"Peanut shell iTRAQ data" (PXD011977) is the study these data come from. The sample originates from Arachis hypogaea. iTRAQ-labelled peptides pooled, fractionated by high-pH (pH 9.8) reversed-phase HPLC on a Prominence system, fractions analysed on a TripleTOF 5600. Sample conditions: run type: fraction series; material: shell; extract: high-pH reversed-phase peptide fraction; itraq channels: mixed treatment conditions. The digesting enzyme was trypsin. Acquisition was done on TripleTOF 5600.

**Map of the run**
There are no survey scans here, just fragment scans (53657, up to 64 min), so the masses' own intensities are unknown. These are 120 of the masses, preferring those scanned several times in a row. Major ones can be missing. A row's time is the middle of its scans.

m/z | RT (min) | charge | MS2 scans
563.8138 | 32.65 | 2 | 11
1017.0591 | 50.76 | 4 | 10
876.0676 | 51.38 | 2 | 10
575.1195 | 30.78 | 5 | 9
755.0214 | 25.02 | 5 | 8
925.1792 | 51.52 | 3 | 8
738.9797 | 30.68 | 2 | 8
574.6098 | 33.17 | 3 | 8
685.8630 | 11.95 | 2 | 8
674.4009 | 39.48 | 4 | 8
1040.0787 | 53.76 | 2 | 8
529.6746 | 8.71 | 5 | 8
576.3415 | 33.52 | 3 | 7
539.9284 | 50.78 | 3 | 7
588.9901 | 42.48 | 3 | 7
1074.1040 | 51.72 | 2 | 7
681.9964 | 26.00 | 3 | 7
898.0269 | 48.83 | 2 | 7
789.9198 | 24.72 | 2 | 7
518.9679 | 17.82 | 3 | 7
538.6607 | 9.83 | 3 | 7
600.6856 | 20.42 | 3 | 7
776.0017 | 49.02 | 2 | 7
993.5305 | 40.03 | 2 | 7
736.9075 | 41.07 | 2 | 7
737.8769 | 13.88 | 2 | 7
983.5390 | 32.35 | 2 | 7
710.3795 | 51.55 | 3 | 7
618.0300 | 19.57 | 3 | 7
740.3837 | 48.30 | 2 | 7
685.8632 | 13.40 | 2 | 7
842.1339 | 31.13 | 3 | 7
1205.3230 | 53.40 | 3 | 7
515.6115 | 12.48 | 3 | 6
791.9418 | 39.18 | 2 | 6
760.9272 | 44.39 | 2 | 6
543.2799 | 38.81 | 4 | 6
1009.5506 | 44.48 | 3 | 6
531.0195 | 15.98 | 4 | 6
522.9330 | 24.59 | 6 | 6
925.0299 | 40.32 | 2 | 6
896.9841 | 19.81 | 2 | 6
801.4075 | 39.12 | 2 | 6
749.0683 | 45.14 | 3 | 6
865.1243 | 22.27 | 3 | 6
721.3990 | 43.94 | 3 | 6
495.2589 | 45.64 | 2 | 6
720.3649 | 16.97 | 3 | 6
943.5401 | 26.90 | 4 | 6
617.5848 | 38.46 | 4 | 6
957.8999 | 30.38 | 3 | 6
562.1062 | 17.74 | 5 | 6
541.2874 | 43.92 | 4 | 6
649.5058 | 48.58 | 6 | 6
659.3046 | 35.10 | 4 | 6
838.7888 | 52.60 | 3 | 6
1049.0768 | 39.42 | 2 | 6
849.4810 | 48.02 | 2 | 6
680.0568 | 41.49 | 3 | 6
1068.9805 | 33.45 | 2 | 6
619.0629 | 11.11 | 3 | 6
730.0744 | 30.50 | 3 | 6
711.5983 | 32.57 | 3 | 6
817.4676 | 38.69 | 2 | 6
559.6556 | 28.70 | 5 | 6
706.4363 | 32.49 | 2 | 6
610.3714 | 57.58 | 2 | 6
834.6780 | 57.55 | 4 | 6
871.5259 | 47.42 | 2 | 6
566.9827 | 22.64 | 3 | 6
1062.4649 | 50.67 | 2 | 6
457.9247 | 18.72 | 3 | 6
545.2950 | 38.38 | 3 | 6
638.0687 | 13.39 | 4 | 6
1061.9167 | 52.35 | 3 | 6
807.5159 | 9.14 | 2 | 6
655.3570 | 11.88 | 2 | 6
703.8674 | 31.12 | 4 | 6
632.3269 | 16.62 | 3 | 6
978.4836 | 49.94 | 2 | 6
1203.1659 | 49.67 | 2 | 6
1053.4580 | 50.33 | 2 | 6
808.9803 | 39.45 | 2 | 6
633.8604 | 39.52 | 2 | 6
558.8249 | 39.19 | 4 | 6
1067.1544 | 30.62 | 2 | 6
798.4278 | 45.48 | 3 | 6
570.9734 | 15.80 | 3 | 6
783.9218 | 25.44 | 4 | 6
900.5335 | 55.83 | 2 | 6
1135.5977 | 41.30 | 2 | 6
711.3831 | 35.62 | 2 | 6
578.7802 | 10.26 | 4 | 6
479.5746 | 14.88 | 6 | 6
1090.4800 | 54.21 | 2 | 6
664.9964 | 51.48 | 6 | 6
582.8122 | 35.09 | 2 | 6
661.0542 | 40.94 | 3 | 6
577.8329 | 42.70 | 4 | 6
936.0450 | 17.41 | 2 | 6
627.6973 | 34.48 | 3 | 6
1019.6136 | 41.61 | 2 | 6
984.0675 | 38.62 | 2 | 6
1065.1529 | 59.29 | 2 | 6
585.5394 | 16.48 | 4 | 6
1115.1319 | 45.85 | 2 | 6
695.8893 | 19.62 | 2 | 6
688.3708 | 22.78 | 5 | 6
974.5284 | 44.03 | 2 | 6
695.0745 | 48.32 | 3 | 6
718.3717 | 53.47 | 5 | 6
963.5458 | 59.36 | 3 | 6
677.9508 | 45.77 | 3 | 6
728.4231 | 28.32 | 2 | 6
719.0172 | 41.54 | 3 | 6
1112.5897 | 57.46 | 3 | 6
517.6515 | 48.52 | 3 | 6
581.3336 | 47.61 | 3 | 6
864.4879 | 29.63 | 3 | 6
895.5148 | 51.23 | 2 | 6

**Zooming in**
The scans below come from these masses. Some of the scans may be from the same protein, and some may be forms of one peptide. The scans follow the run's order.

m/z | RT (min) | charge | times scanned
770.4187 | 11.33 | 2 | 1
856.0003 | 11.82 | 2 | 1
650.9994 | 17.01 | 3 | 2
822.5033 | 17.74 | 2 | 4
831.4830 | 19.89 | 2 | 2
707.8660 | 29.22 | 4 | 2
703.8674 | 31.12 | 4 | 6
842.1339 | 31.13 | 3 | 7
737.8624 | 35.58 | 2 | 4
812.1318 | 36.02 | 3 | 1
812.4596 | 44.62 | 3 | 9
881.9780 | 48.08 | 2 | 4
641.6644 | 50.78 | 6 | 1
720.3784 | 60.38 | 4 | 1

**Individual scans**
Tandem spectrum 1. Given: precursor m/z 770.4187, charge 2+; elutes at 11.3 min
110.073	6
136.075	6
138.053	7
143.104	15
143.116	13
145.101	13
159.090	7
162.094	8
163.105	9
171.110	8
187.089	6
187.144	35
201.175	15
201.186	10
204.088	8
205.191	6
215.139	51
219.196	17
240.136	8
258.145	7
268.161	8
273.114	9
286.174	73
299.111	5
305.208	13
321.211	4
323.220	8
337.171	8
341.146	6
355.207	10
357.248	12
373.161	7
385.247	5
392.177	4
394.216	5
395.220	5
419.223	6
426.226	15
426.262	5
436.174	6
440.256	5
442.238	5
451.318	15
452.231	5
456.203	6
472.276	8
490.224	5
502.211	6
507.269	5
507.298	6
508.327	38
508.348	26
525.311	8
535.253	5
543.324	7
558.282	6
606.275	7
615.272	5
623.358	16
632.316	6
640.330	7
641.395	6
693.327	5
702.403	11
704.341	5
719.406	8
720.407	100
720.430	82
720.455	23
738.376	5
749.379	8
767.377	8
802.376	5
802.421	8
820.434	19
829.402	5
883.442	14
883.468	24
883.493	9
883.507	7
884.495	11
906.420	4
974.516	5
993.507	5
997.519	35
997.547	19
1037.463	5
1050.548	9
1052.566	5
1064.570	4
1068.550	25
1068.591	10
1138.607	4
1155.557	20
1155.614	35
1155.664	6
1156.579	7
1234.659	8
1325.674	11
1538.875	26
Annotated peaks: 451.32 = y1, 508.35 = y2, 623.36 = y3, 720.43 = y4, 883.49 = y5, 997.52 = y6, 1068.55 = y7, 1155.61 = y8, 215.14 = b2, 286.17 = b3, 385.25 = b4, 472.28 = b5, 543.32 = b6, 820.43 = b8, 702.40 = y4-18, 1050.55 = y7-18, 268.16 = b3-18, 525.31 = b6-18, 640.33 = b7-17, 802.42 = b8-18, 187.14 = a2, 357.25 = a4, 240.14 = internal AVS-18, 258.15 = internal AVS, 136.08 = imm Y
Sequence: TLAVSANYPDGK(+304.21)
Posterior probability: 99%
Source protein: Legume lectin domain-containing protein (Ahy_A09g041451, A0A445BCT0)

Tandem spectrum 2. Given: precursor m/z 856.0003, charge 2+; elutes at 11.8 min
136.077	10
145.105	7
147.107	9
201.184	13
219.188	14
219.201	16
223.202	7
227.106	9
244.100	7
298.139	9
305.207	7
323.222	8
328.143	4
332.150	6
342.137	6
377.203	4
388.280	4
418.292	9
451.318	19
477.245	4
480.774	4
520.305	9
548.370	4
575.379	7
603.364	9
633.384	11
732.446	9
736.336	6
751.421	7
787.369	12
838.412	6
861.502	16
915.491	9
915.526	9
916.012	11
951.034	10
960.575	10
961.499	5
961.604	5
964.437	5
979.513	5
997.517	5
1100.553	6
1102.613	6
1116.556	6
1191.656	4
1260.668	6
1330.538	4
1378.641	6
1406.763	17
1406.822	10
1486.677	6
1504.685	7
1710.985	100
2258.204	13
Annotated peaks: 451.32 = y1, 751.42 = y4, 520.31 = b3, 633.38 = b4, 732.45 = b5, 861.50 = b6, 960.58 = b7, 1260.67 = b10, 1710.99 = p
Sequence: (+304.21)-GSAIVEVQGDK(+304.21)
Posterior probability: 99%
Source protein: HTH La-type RNA-binding domain-containing protein (Ahy_A06g026201, A0A445CJR7)

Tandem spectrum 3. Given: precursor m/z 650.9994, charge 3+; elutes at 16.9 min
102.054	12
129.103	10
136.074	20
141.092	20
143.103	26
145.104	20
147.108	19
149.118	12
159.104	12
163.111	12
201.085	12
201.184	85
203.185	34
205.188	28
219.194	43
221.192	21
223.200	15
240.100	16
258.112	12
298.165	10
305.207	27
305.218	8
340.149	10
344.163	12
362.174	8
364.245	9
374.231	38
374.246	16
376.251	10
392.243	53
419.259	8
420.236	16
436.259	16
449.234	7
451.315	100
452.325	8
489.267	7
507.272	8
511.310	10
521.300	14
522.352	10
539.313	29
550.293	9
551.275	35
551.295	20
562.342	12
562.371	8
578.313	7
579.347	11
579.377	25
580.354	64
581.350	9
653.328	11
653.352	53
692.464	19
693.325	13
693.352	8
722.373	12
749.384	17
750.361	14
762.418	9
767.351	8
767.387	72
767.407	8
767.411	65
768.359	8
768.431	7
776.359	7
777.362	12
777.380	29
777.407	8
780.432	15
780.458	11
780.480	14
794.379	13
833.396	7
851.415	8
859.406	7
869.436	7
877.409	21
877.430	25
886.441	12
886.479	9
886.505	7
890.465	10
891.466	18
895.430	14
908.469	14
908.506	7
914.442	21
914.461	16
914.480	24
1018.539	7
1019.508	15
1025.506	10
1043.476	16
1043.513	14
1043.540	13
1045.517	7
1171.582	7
Annotated peaks: 451.32 = y1, 580.35 = y2, 780.43 = y4, 908.51 = y5, 392.24 = b1, 539.31 = b2, 653.35 = b3, 767.41 = b4, 914.46 = b5, 1043.51 = b6, 1171.58 = b7, 562.34 = y2-18, 762.42 = y4-18, 891.47 = y5-17, 521.30 = b2-18, 749.38 = b4-18, 750.36 = b4-17, 1025.51 = b6-18, 364.25 = a1, 511.31 = a2, 102.05 = imm E
Sequence: (+304.21)-SFNNFEQEAEK(+304.21)
Posterior probability: 99%
Source protein: Legume lectin domain-containing protein (Ahy_A09g041451, A0A445BCT0)

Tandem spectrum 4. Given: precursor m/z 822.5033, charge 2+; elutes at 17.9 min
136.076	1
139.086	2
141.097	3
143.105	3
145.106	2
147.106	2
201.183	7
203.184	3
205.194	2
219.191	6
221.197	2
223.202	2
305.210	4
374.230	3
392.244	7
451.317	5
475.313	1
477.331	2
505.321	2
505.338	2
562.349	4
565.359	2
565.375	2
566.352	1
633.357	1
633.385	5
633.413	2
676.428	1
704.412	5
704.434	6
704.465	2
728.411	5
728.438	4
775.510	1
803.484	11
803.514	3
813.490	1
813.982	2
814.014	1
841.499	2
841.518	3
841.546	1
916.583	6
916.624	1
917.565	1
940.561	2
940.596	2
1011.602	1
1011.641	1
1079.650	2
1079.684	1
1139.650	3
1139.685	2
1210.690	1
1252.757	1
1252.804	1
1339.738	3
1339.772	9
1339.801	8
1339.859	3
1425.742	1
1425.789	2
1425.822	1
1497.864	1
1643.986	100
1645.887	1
Annotated peaks: 451.32 = y1, 565.36 = y2, 728.41 = y3, 841.52 = y4, 940.56 = y5, 1011.60 = y6, 1139.69 = y8, 1252.76 = y9, 392.24 = b1, 505.32 = b2, 562.35 = b3, 633.39 = b4, 704.43 = b5, 803.48 = b6, 916.58 = b7, 1079.65 = b8, 477.33 = a2, 676.43 = a5, 813.49 = p-18^2, 813.98 = p-17^2, 1643.99 = p, 136.08 = imm Y, 305.21 = tag ion
Sequence: (+304.21)-SLGAAVIYNK(+304.21)
Posterior probability: 99%
Source protein: Beta-galactosidase (Ahy_A09g041488, A0A445BCW3)

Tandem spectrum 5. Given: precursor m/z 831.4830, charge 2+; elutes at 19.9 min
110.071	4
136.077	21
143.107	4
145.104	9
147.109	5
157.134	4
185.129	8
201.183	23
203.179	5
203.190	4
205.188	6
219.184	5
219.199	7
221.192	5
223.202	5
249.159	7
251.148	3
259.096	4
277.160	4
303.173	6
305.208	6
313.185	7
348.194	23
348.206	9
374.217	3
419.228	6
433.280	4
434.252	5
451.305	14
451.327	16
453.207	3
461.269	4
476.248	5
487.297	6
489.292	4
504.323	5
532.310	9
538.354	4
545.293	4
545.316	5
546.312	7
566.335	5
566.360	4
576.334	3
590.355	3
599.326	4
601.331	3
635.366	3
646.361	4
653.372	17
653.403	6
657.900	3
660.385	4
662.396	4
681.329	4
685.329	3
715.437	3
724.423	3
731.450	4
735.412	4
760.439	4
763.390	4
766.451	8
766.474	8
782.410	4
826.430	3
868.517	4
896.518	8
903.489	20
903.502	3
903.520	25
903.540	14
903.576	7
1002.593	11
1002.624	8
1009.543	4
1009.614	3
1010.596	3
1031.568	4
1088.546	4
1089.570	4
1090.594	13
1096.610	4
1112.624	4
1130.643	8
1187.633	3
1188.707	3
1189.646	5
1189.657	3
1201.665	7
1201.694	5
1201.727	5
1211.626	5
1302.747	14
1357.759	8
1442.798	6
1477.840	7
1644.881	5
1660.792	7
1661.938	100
Annotated peaks: 451.33 = y1, 566.34 = y2, 653.37 = y3, 766.45 = y4, 903.52 = y5, 1002.59 = y6, 1130.64 = y7, 1201.69 = y8, 657.90 = y9^2, 1477.84 = y10, 185.13 = b2, 348.19 = b3, 461.27 = b4, 532.31 = b5, 1096.61 = b10, 1211.63 = b11, 635.37 = y3-18, 1112.62 = y7-18, 157.13 = a2, 433.28 = a4, 313.19 = internal LAQ, 453.21 = internal HLSD, 476.25 = internal YLAQ, 110.07 = imm H, 136.08 = imm Y
Sequence: ALYLAQVHLSDK(+304.21)
Posterior probability: 99%
Source protein: Legume lectin domain-containing protein (Ahy_A09g041451, A0A445BCT0)

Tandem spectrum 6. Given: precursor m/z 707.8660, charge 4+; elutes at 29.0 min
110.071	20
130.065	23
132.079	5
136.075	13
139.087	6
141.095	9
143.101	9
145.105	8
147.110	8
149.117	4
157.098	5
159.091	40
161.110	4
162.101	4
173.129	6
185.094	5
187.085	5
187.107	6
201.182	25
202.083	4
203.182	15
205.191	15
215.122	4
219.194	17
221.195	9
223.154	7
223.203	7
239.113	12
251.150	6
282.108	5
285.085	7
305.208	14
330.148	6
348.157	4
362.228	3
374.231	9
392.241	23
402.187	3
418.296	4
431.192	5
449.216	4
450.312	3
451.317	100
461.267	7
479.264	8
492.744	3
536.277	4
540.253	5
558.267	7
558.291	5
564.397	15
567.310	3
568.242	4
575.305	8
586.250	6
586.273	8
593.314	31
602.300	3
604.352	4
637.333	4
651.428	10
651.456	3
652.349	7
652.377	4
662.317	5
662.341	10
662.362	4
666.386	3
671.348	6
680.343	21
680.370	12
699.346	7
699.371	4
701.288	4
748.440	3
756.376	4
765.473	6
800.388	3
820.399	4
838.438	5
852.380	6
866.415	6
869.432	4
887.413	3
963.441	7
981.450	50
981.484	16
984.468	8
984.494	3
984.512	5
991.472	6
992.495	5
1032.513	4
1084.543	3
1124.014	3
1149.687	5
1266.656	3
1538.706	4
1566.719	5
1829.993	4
Annotated peaks: 451.32 = y1, 564.40 = y2, 651.43 = y3, 765.47 = y4, 1149.69 = y8, 392.24 = b1, 479.26 = b2, 593.31 = b3, 680.34 = b4, 866.42 = b5, 981.45 = b6, 1566.72 = b11, 1032.51 = b16^2, 748.44 = y4-17, 374.23 = y4-18^2, 1829.99 = y14-18, 461.27 = b2-18, 575.31 = b3-18, 662.34 = b4-18, 963.44 = b6-18, 1124.01 = b18-18^2, 652.35 = a4, 1538.71 = a11, 223.15 = internal HI-28, 239.11 = internal TH, 251.15 = internal HI, 110.07 = imm H, 136.08 = imm Y, 159.09 = imm W, 305.21 = tag ion
Sequence: (+304.21)-SSNSWDPSYTHIGIDVNSIK(+304.21)
Posterior probability: 99%
Source protein: Legume lectin domain-containing protein (Ahy_A09g041451, A0A445BCT0)

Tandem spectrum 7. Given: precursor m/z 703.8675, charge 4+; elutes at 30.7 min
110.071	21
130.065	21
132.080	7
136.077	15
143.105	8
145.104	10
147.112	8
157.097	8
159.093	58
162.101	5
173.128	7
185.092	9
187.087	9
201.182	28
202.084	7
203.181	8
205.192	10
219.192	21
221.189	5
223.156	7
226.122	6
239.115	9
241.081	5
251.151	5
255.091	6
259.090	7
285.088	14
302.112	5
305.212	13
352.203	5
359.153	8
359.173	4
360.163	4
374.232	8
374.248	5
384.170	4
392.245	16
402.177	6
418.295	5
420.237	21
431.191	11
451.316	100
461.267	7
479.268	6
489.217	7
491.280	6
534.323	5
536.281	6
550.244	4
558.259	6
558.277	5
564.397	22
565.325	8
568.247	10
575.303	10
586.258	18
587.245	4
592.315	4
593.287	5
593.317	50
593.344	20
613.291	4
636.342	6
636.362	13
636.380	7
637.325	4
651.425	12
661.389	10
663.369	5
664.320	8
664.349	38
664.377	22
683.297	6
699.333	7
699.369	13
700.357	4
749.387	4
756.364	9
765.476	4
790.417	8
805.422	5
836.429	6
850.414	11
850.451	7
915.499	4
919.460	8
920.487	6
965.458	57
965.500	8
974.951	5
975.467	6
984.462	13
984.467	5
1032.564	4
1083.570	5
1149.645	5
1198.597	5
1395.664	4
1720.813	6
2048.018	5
Annotated peaks: 451.32 = y1, 564.40 = y2, 651.43 = y3, 765.48 = y4, 392.25 = b1, 479.27 = b2, 593.32 = b3, 664.35 = b4, 850.45 = b5, 965.46 = b6, 1720.81 = b13, 974.95 = b15^2, 2048.02 = b16, 374.23 = y4-18^2, 915.50 = y14-18^2, 461.27 = b2-18, 575.30 = b3-18, 1395.66 = b10-18, 565.33 = a3, 636.36 = a4, 699.37 = p-18^4, 157.10 = internal PS-28, 185.09 = internal PS, 223.16 = internal HI-28, 251.15 = internal HI, 302.11 = internal WD, 402.18 = internal YTH, 586.26 = internal PSYTH, 110.07 = imm H, 136.08 = imm Y, 159.09 = imm W, 305.21 = tag ion
Sequence: (+304.21)-SSNAWDPSYTHIGIDVNSIK(+304.21)
Posterior probability: 99%
Source protein: a variant or close relative of Legume lectin domain-containing protein (Ahy_A09g041451, A0A445BCT0)

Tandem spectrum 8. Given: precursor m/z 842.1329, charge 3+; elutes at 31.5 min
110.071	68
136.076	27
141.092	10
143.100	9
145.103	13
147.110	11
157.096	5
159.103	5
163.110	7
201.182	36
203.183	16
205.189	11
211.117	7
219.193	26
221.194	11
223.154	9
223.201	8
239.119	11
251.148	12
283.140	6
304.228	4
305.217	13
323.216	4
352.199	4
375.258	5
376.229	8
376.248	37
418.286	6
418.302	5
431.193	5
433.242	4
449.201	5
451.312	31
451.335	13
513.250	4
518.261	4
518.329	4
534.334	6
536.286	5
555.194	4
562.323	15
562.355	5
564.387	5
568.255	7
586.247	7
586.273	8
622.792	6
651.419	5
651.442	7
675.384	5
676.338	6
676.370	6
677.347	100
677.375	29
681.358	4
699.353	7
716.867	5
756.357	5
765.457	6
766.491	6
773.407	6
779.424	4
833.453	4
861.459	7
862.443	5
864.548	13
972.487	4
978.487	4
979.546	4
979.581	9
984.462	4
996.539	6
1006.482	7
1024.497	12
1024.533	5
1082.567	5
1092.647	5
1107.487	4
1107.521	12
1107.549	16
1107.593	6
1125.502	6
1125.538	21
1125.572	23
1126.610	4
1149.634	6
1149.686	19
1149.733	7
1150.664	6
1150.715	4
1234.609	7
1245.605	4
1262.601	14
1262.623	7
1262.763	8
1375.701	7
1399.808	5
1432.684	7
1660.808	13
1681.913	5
Annotated peaks: 451.31 = y1, 651.44 = y3, 864.55 = y5, 979.58 = y6, 1092.65 = y7, 1149.69 = y8, 1262.76 = y9, 1399.81 = y10, 376.25 = b1, 562.32 = b2, 677.35 = b3, 1024.50 = b6, 1125.54 = b7, 1262.60 = b8, 1375.70 = b9, 1432.68 = b10, 716.87 = b10^2, 773.41 = b11^2, 1660.81 = b12, 1006.48 = b6-18, 1107.55 = b7-18, 622.79 = b8-18^2, 972.49 = b15-17^2, 534.33 = a2, 1234.61 = a8, 223.15 = internal HI-28, 251.15 = internal HI, 449.20 = internal PSYT, 110.07 = imm H, 136.08 = imm Y
Sequence: (+304.21)-AWDPSYTHIGIDVNSIK(+304.21)
Posterior probability: 99%
Source protein: a variant or close relative of Legume lectin domain-containing protein (Ahy_A09g041451, A0A445BCT0)

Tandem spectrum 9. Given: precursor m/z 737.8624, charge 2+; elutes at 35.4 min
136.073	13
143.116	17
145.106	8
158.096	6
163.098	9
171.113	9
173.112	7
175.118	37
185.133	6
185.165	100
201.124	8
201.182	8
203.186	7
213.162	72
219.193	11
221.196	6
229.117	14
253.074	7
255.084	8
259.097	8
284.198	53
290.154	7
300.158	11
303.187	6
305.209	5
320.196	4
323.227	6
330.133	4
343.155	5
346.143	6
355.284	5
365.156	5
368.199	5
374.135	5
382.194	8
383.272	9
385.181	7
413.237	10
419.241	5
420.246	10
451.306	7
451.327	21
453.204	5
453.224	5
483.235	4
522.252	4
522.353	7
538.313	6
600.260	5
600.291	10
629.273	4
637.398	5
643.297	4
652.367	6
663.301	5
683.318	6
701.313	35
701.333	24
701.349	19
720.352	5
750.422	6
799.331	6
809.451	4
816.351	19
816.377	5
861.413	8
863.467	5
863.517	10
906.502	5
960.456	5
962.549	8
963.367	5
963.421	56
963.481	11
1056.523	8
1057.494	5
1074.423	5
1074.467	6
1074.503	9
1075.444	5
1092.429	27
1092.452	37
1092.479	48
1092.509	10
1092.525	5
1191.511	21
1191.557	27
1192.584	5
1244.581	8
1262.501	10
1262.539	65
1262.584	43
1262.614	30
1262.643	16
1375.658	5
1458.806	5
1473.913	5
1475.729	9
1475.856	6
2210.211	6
Annotated peaks: 175.12 = y1, 453.20 = y3, 701.33 = y5, 816.35 = y6, 963.42 = y7, 1092.45 = y8, 1191.51 = y9, 1262.58 = y10, 1375.66 = y11, 213.16 = b2, 284.20 = b3, 383.27 = b4, 683.32 = y5-18, 799.33 = y6-17, 1074.47 = y8-18, 1075.44 = y8-17, 1244.58 = y10-18, 185.17 = a2, 171.11 = internal AV, 201.12 = internal VE-28, 229.12 = internal VE, 300.16 = internal AVE, 413.24 = internal IAVE, 136.07 = imm Y
Sequence: VIAVEFDTFYDR
Posterior probability: 99%
Source protein: a variant or close relative of Legume lectin domain-containing protein (Ahy_A09g041451, A0A445BCT0)

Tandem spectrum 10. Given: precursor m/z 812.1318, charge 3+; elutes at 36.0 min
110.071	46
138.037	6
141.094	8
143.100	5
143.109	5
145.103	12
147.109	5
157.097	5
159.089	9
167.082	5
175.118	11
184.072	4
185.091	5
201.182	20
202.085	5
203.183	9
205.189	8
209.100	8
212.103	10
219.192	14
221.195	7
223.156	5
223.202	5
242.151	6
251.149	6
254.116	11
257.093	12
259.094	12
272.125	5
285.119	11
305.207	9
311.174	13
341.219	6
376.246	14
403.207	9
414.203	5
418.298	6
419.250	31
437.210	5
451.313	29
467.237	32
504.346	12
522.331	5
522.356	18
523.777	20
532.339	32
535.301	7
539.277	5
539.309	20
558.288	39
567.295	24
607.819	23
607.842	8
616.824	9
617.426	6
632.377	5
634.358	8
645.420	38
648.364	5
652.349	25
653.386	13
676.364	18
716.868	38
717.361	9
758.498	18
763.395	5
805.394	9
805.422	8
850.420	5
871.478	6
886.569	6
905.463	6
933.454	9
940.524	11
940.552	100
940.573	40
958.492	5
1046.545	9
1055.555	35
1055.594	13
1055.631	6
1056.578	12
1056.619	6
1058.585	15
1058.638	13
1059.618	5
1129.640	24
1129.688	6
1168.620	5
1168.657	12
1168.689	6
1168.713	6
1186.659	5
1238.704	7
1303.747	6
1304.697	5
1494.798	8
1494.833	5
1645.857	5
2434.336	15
Annotated peaks: 175.12 = y1, 940.55 = y8, 1055.59 = y9, 1168.66 = y10, 419.25 = b1, 532.34 = b2, 645.42 = b3, 758.50 = b4, 886.57 = b5, 1129.64 = b8, 1494.83 = b11, 504.35 = a2, 617.43 = a3, 341.22 = internal VLQ, 437.21 = internal DAHI, 110.07 = imm H
Sequence: (+304.21)-NLILQGDAHIDPNVLQLTR
Posterior probability: 99%
Source protein: Legume lectin domain-containing protein (Ahy_A09g041451, A0A445BCT0)

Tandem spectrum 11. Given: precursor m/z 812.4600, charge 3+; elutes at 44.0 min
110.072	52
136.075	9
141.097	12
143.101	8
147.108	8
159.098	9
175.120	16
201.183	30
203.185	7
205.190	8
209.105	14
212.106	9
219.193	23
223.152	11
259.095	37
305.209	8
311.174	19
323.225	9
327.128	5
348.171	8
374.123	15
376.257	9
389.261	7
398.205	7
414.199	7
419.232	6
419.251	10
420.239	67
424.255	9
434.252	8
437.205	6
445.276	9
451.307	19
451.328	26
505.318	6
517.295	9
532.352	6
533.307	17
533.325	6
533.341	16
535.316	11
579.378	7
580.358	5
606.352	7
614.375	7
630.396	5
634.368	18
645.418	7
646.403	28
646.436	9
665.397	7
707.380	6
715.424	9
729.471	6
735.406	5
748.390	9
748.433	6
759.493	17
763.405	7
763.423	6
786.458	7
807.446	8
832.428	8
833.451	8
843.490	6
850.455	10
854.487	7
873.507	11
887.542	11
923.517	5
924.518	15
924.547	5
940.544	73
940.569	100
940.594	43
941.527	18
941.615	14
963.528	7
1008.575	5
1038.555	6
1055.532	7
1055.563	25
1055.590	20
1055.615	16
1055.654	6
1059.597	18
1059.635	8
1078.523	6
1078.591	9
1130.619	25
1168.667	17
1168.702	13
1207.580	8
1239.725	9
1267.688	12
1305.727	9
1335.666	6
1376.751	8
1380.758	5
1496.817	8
Compared with scan 10, this peptide measures about 0.98 Da heavier. Shared peaks include that scan's y1, y8, y9 and y10. Shifted by that mass: scan 10's b1 to 420.24, b2 to 533.33, b3 to 646.40, b4 to 759.49, b5 to 887.54.
Annotated peaks: 175.12 = y1, 630.40 = y5, 729.47 = y6, 843.49 = y7, 940.57 = y8, 1055.59 = y9, 1168.67 = y10, 1305.73 = y11, 1376.75 = y12, 1008.58 = y18^2, 420.24 = b1, 533.33 = b2, 646.40 = b3, 759.49 = b4, 887.54 = b5, 1059.60 = b7, 1130.62 = b8, 1267.69 = b9, 1380.76 = b10, 923.52 = y8-17, 1038.56 = y9-17, 327.13 = internal DPN, 414.20 = internal LQGD, 424.26 = internal PNVL, 665.40 = internal PNVLQL, 110.07 = imm H
Sequence: (+304.21)-N(+0.98)LILQGDAHIDPNVLQLTR
Posterior probability: 99%
Source protein: Legume lectin domain-containing protein (Ahy_A09g041451, A0A445BCT0)

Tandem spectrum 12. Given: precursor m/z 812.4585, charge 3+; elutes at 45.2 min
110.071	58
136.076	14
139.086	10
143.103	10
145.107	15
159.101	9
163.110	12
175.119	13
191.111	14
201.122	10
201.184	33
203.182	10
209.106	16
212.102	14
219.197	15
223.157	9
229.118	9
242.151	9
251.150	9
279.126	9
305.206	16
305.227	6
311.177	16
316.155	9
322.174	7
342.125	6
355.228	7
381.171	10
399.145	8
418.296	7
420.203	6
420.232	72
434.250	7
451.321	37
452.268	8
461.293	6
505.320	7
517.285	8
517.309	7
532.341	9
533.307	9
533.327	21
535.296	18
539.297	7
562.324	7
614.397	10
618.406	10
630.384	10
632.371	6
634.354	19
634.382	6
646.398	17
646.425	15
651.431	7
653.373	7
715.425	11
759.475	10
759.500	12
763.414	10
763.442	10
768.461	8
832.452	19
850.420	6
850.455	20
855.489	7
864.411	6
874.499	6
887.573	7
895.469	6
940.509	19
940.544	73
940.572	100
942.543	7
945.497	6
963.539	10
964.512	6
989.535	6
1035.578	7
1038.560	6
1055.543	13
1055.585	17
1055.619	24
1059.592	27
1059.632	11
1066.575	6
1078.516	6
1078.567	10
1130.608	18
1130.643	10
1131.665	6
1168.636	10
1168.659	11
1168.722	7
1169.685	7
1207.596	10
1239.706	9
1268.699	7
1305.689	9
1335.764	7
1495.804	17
The same precursor as scan 11. Shared peaks include that scan's b3, b4, b7, b8, y1, y5, y9 and y10.
Annotated peaks: 175.12 = y1, 517.31 = y4, 630.38 = y5, 940.54 = y8, 1055.59 = y9, 1168.66 = y10, 653.37 = y11^2, 895.47 = y16^2, 420.23 = b1, 533.33 = b2, 646.40 = b3, 759.50 = b4, 1059.59 = b7, 1130.64 = b8, 634.35 = b9^2, 1495.80 = b11, 1038.56 = y9-17, 505.32 = a2, 618.41 = a3, 110.07 = imm H
Sequence: (+304.21)-N(+0.98)LILQGDAHIDPNVLQLTR
Posterior probability: 99%
Source protein: Legume lectin domain-containing protein (Ahy_A09g041451, A0A445BCT0)

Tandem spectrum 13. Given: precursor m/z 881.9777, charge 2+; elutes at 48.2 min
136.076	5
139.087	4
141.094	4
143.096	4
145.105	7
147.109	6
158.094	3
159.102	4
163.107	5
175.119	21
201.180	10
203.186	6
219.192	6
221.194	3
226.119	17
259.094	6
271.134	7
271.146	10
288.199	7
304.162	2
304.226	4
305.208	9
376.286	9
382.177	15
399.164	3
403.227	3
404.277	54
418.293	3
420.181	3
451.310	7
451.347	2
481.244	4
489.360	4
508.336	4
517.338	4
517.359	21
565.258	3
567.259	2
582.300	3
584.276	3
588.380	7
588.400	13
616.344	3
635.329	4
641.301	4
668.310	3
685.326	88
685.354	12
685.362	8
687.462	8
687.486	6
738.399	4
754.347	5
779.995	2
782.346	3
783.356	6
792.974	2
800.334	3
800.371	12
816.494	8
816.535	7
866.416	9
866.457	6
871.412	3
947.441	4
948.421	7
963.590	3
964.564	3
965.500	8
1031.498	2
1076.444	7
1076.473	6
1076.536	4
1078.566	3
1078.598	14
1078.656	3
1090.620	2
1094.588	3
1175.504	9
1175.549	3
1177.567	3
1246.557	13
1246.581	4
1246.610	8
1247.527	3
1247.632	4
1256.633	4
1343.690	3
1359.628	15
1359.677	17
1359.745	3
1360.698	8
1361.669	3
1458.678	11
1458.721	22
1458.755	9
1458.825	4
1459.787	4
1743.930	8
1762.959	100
Annotated peaks: 175.12 = y1, 584.28 = y4, 685.33 = y5, 800.37 = y6, 947.44 = y7, 1076.47 = y8, 1175.55 = y9, 1246.58 = y10, 1359.68 = y11, 404.28 = b1, 517.36 = b2, 588.40 = b3, 687.46 = b4, 963.59 = b6, 1078.60 = b7, 158.09 = y1-17, 420.18 = y3-17, 567.26 = y4-17, 668.31 = y5-17, 782.35 = y6-18, 376.29 = a1
Sequence: (+304.21)-VIAVEFDTFFDR
Posterior probability: 99%
Source protein: Legume lectin domain-containing protein (Ahy_A09g041451, A0A445BCT0)

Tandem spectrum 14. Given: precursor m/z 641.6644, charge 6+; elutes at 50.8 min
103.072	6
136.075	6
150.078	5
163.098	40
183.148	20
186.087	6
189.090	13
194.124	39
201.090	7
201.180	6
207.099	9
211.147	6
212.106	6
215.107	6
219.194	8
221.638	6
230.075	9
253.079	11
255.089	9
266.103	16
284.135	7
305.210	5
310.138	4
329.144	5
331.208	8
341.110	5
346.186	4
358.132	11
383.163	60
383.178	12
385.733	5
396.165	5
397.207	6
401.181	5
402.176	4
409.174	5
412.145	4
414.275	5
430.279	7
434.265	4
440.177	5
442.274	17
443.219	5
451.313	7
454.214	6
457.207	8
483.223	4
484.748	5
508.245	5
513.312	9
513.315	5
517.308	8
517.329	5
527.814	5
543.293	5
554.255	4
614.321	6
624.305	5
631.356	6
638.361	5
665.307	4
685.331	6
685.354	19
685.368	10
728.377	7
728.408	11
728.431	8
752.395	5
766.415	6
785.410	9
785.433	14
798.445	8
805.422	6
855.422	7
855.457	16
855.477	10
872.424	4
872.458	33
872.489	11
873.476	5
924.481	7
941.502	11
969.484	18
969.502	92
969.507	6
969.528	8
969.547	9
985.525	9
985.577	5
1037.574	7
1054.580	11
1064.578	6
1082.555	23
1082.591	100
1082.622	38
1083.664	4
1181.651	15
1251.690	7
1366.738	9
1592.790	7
Annotated peaks: 331.21 = y3, 430.28 = y4, 517.31 = y5, 631.36 = y6, 728.41 = y7, 785.43 = y8, 872.46 = y9, 985.53 = y10, 442.27 = b1, 221.64 = b1^2, 513.31 = b2, 685.35 = b4, 798.45 = b5, 855.46 = b6, 969.51 = b7, 1082.59 = b8, 1181.65 = b9, 1366.74 = b11, 805.42 = b14^2, 614.32 = y6-17, 855.42 = y9-17, 1064.58 = b8-18, 1592.79 = b14-17, 414.28 = a1, 329.14 = internal VDN, 457.21 = internal VDNQ
Sequence: (+304.21)-HAGDLGNIVANADGVAEATIVDNQIPLSGPNSVVGR
Posterior probability: 99%
Source protein: Superoxide dismutase [Cu-Zn] (Ahy_A03g016970, A0A445E4U2)

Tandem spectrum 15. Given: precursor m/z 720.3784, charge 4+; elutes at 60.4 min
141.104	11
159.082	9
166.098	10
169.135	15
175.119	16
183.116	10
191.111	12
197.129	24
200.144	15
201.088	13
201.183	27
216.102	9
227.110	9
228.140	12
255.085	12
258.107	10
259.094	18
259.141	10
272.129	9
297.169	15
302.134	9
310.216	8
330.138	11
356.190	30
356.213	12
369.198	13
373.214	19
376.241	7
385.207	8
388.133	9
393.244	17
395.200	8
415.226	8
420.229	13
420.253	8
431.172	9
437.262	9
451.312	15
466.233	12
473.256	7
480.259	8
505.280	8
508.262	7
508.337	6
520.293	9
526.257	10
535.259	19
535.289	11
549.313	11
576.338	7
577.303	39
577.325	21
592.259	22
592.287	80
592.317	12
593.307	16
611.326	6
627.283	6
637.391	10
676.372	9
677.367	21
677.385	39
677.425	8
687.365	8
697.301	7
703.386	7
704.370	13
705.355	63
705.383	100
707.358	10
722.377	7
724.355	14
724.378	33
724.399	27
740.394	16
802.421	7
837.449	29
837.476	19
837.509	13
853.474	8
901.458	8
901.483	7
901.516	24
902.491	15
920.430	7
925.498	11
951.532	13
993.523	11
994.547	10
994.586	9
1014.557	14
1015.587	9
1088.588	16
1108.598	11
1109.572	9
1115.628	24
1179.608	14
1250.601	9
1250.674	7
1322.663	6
Annotated peaks: 175.12 = y1, 373.21 = y3, 520.29 = y4, 577.30 = y5, 724.38 = y6, 837.45 = y7, 1108.60 = y10, 1179.61 = y11, 1250.67 = y12, 535.26 = b2, 592.29 = b3, 705.38 = b4, 802.42 = b5, 901.48 = b6, 1014.56 = b7, 1115.63 = b8, 259.14 = y2-17, 356.19 = y3-17, 707.36 = y6-17, 687.37 = b4-18, 258.11 = internal AAD, 302.13 = internal TAE, 385.21 = internal ELAA
Sequence: (+304.21)-DDGIPVITAEELAAADGVLFGFPTR
Posterior probability: 99%
Source protein: NAD(P)H dehydrogenase (quinone) (Ahy_Scaffold1g106808, A0A444WS95)

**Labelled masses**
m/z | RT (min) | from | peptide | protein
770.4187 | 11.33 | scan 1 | TLAVSANYPDGK(+304.21) | Legume lectin domain-containing protein (A0A445BCT0)
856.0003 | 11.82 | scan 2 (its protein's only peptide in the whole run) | (+304.21)-GSAIVEVQGDK(+304.21) | HTH La-type RNA-binding domain-containing protein (A0A445CJR7) (rests on one peptide)
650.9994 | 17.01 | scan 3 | (+304.21)-SFNNFEQEAEK(+304.21) | Legume lectin domain-containing protein (A0A445BCT0)
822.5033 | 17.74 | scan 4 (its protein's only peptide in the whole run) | (+304.21)-SLGAAVIYNK(+304.21) | Beta-galactosidase (A0A445BCW3) (rests on one peptide)
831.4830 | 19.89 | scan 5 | ALYLAQVHLSDK(+304.21) | Legume lectin domain-containing protein (A0A445BCT0)
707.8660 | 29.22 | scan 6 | (+304.21)-SSNSWDPSYTHIGIDVNSIK(+304.21) | Legume lectin domain-containing protein (A0A445BCT0)
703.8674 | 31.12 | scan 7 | (+304.21)-SSNAWDPSYTHIGIDVNSIK(+304.21) | a variant or close relative of Legume lectin domain-containing protein (A0A445BCT0)
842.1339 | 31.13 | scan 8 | (+304.21)-AWDPSYTHIGIDVNSIK(+304.21) | a variant or close relative of Legume lectin domain-containing protein (A0A445BCT0)
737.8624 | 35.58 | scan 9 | VIAVEFDTFYDR | a variant or close relative of Legume lectin domain-containing protein (A0A445BCT0)
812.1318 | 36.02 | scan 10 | (+304.21)-NLILQGDAHIDPNVLQLTR | Legume lectin domain-containing protein (A0A445BCT0)
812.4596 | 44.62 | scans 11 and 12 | (+304.21)-N(+0.98)LILQGDAHIDPNVLQLTR | Legume lectin domain-containing protein (A0A445BCT0)
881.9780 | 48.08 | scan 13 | (+304.21)-VIAVEFDTFFDR | Legume lectin domain-containing protein (A0A445BCT0)
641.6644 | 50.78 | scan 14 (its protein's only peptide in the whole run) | (+304.21)-HAGDLGNIVANADGVAEATIVDNQIPLSGPNSVVGR | Superoxide dismutase [Cu-Zn] (A0A445E4U2) (rests on one peptide)
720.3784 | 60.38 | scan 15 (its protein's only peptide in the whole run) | (+304.21)-DDGIPVITAEELAAADGVLFGFPTR | NAD(P)H dehydrogenase (quinone) (A0A444WS95) (rests on one peptide)

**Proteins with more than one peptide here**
- Scans 1, 3, 5, 6, 7, 8, 9, 10, 11, 12 and 13: 9 peptides of Legume lectin domain-containing protein (Ahy_A09g041451, A0A445BCT0) or of its close relatives.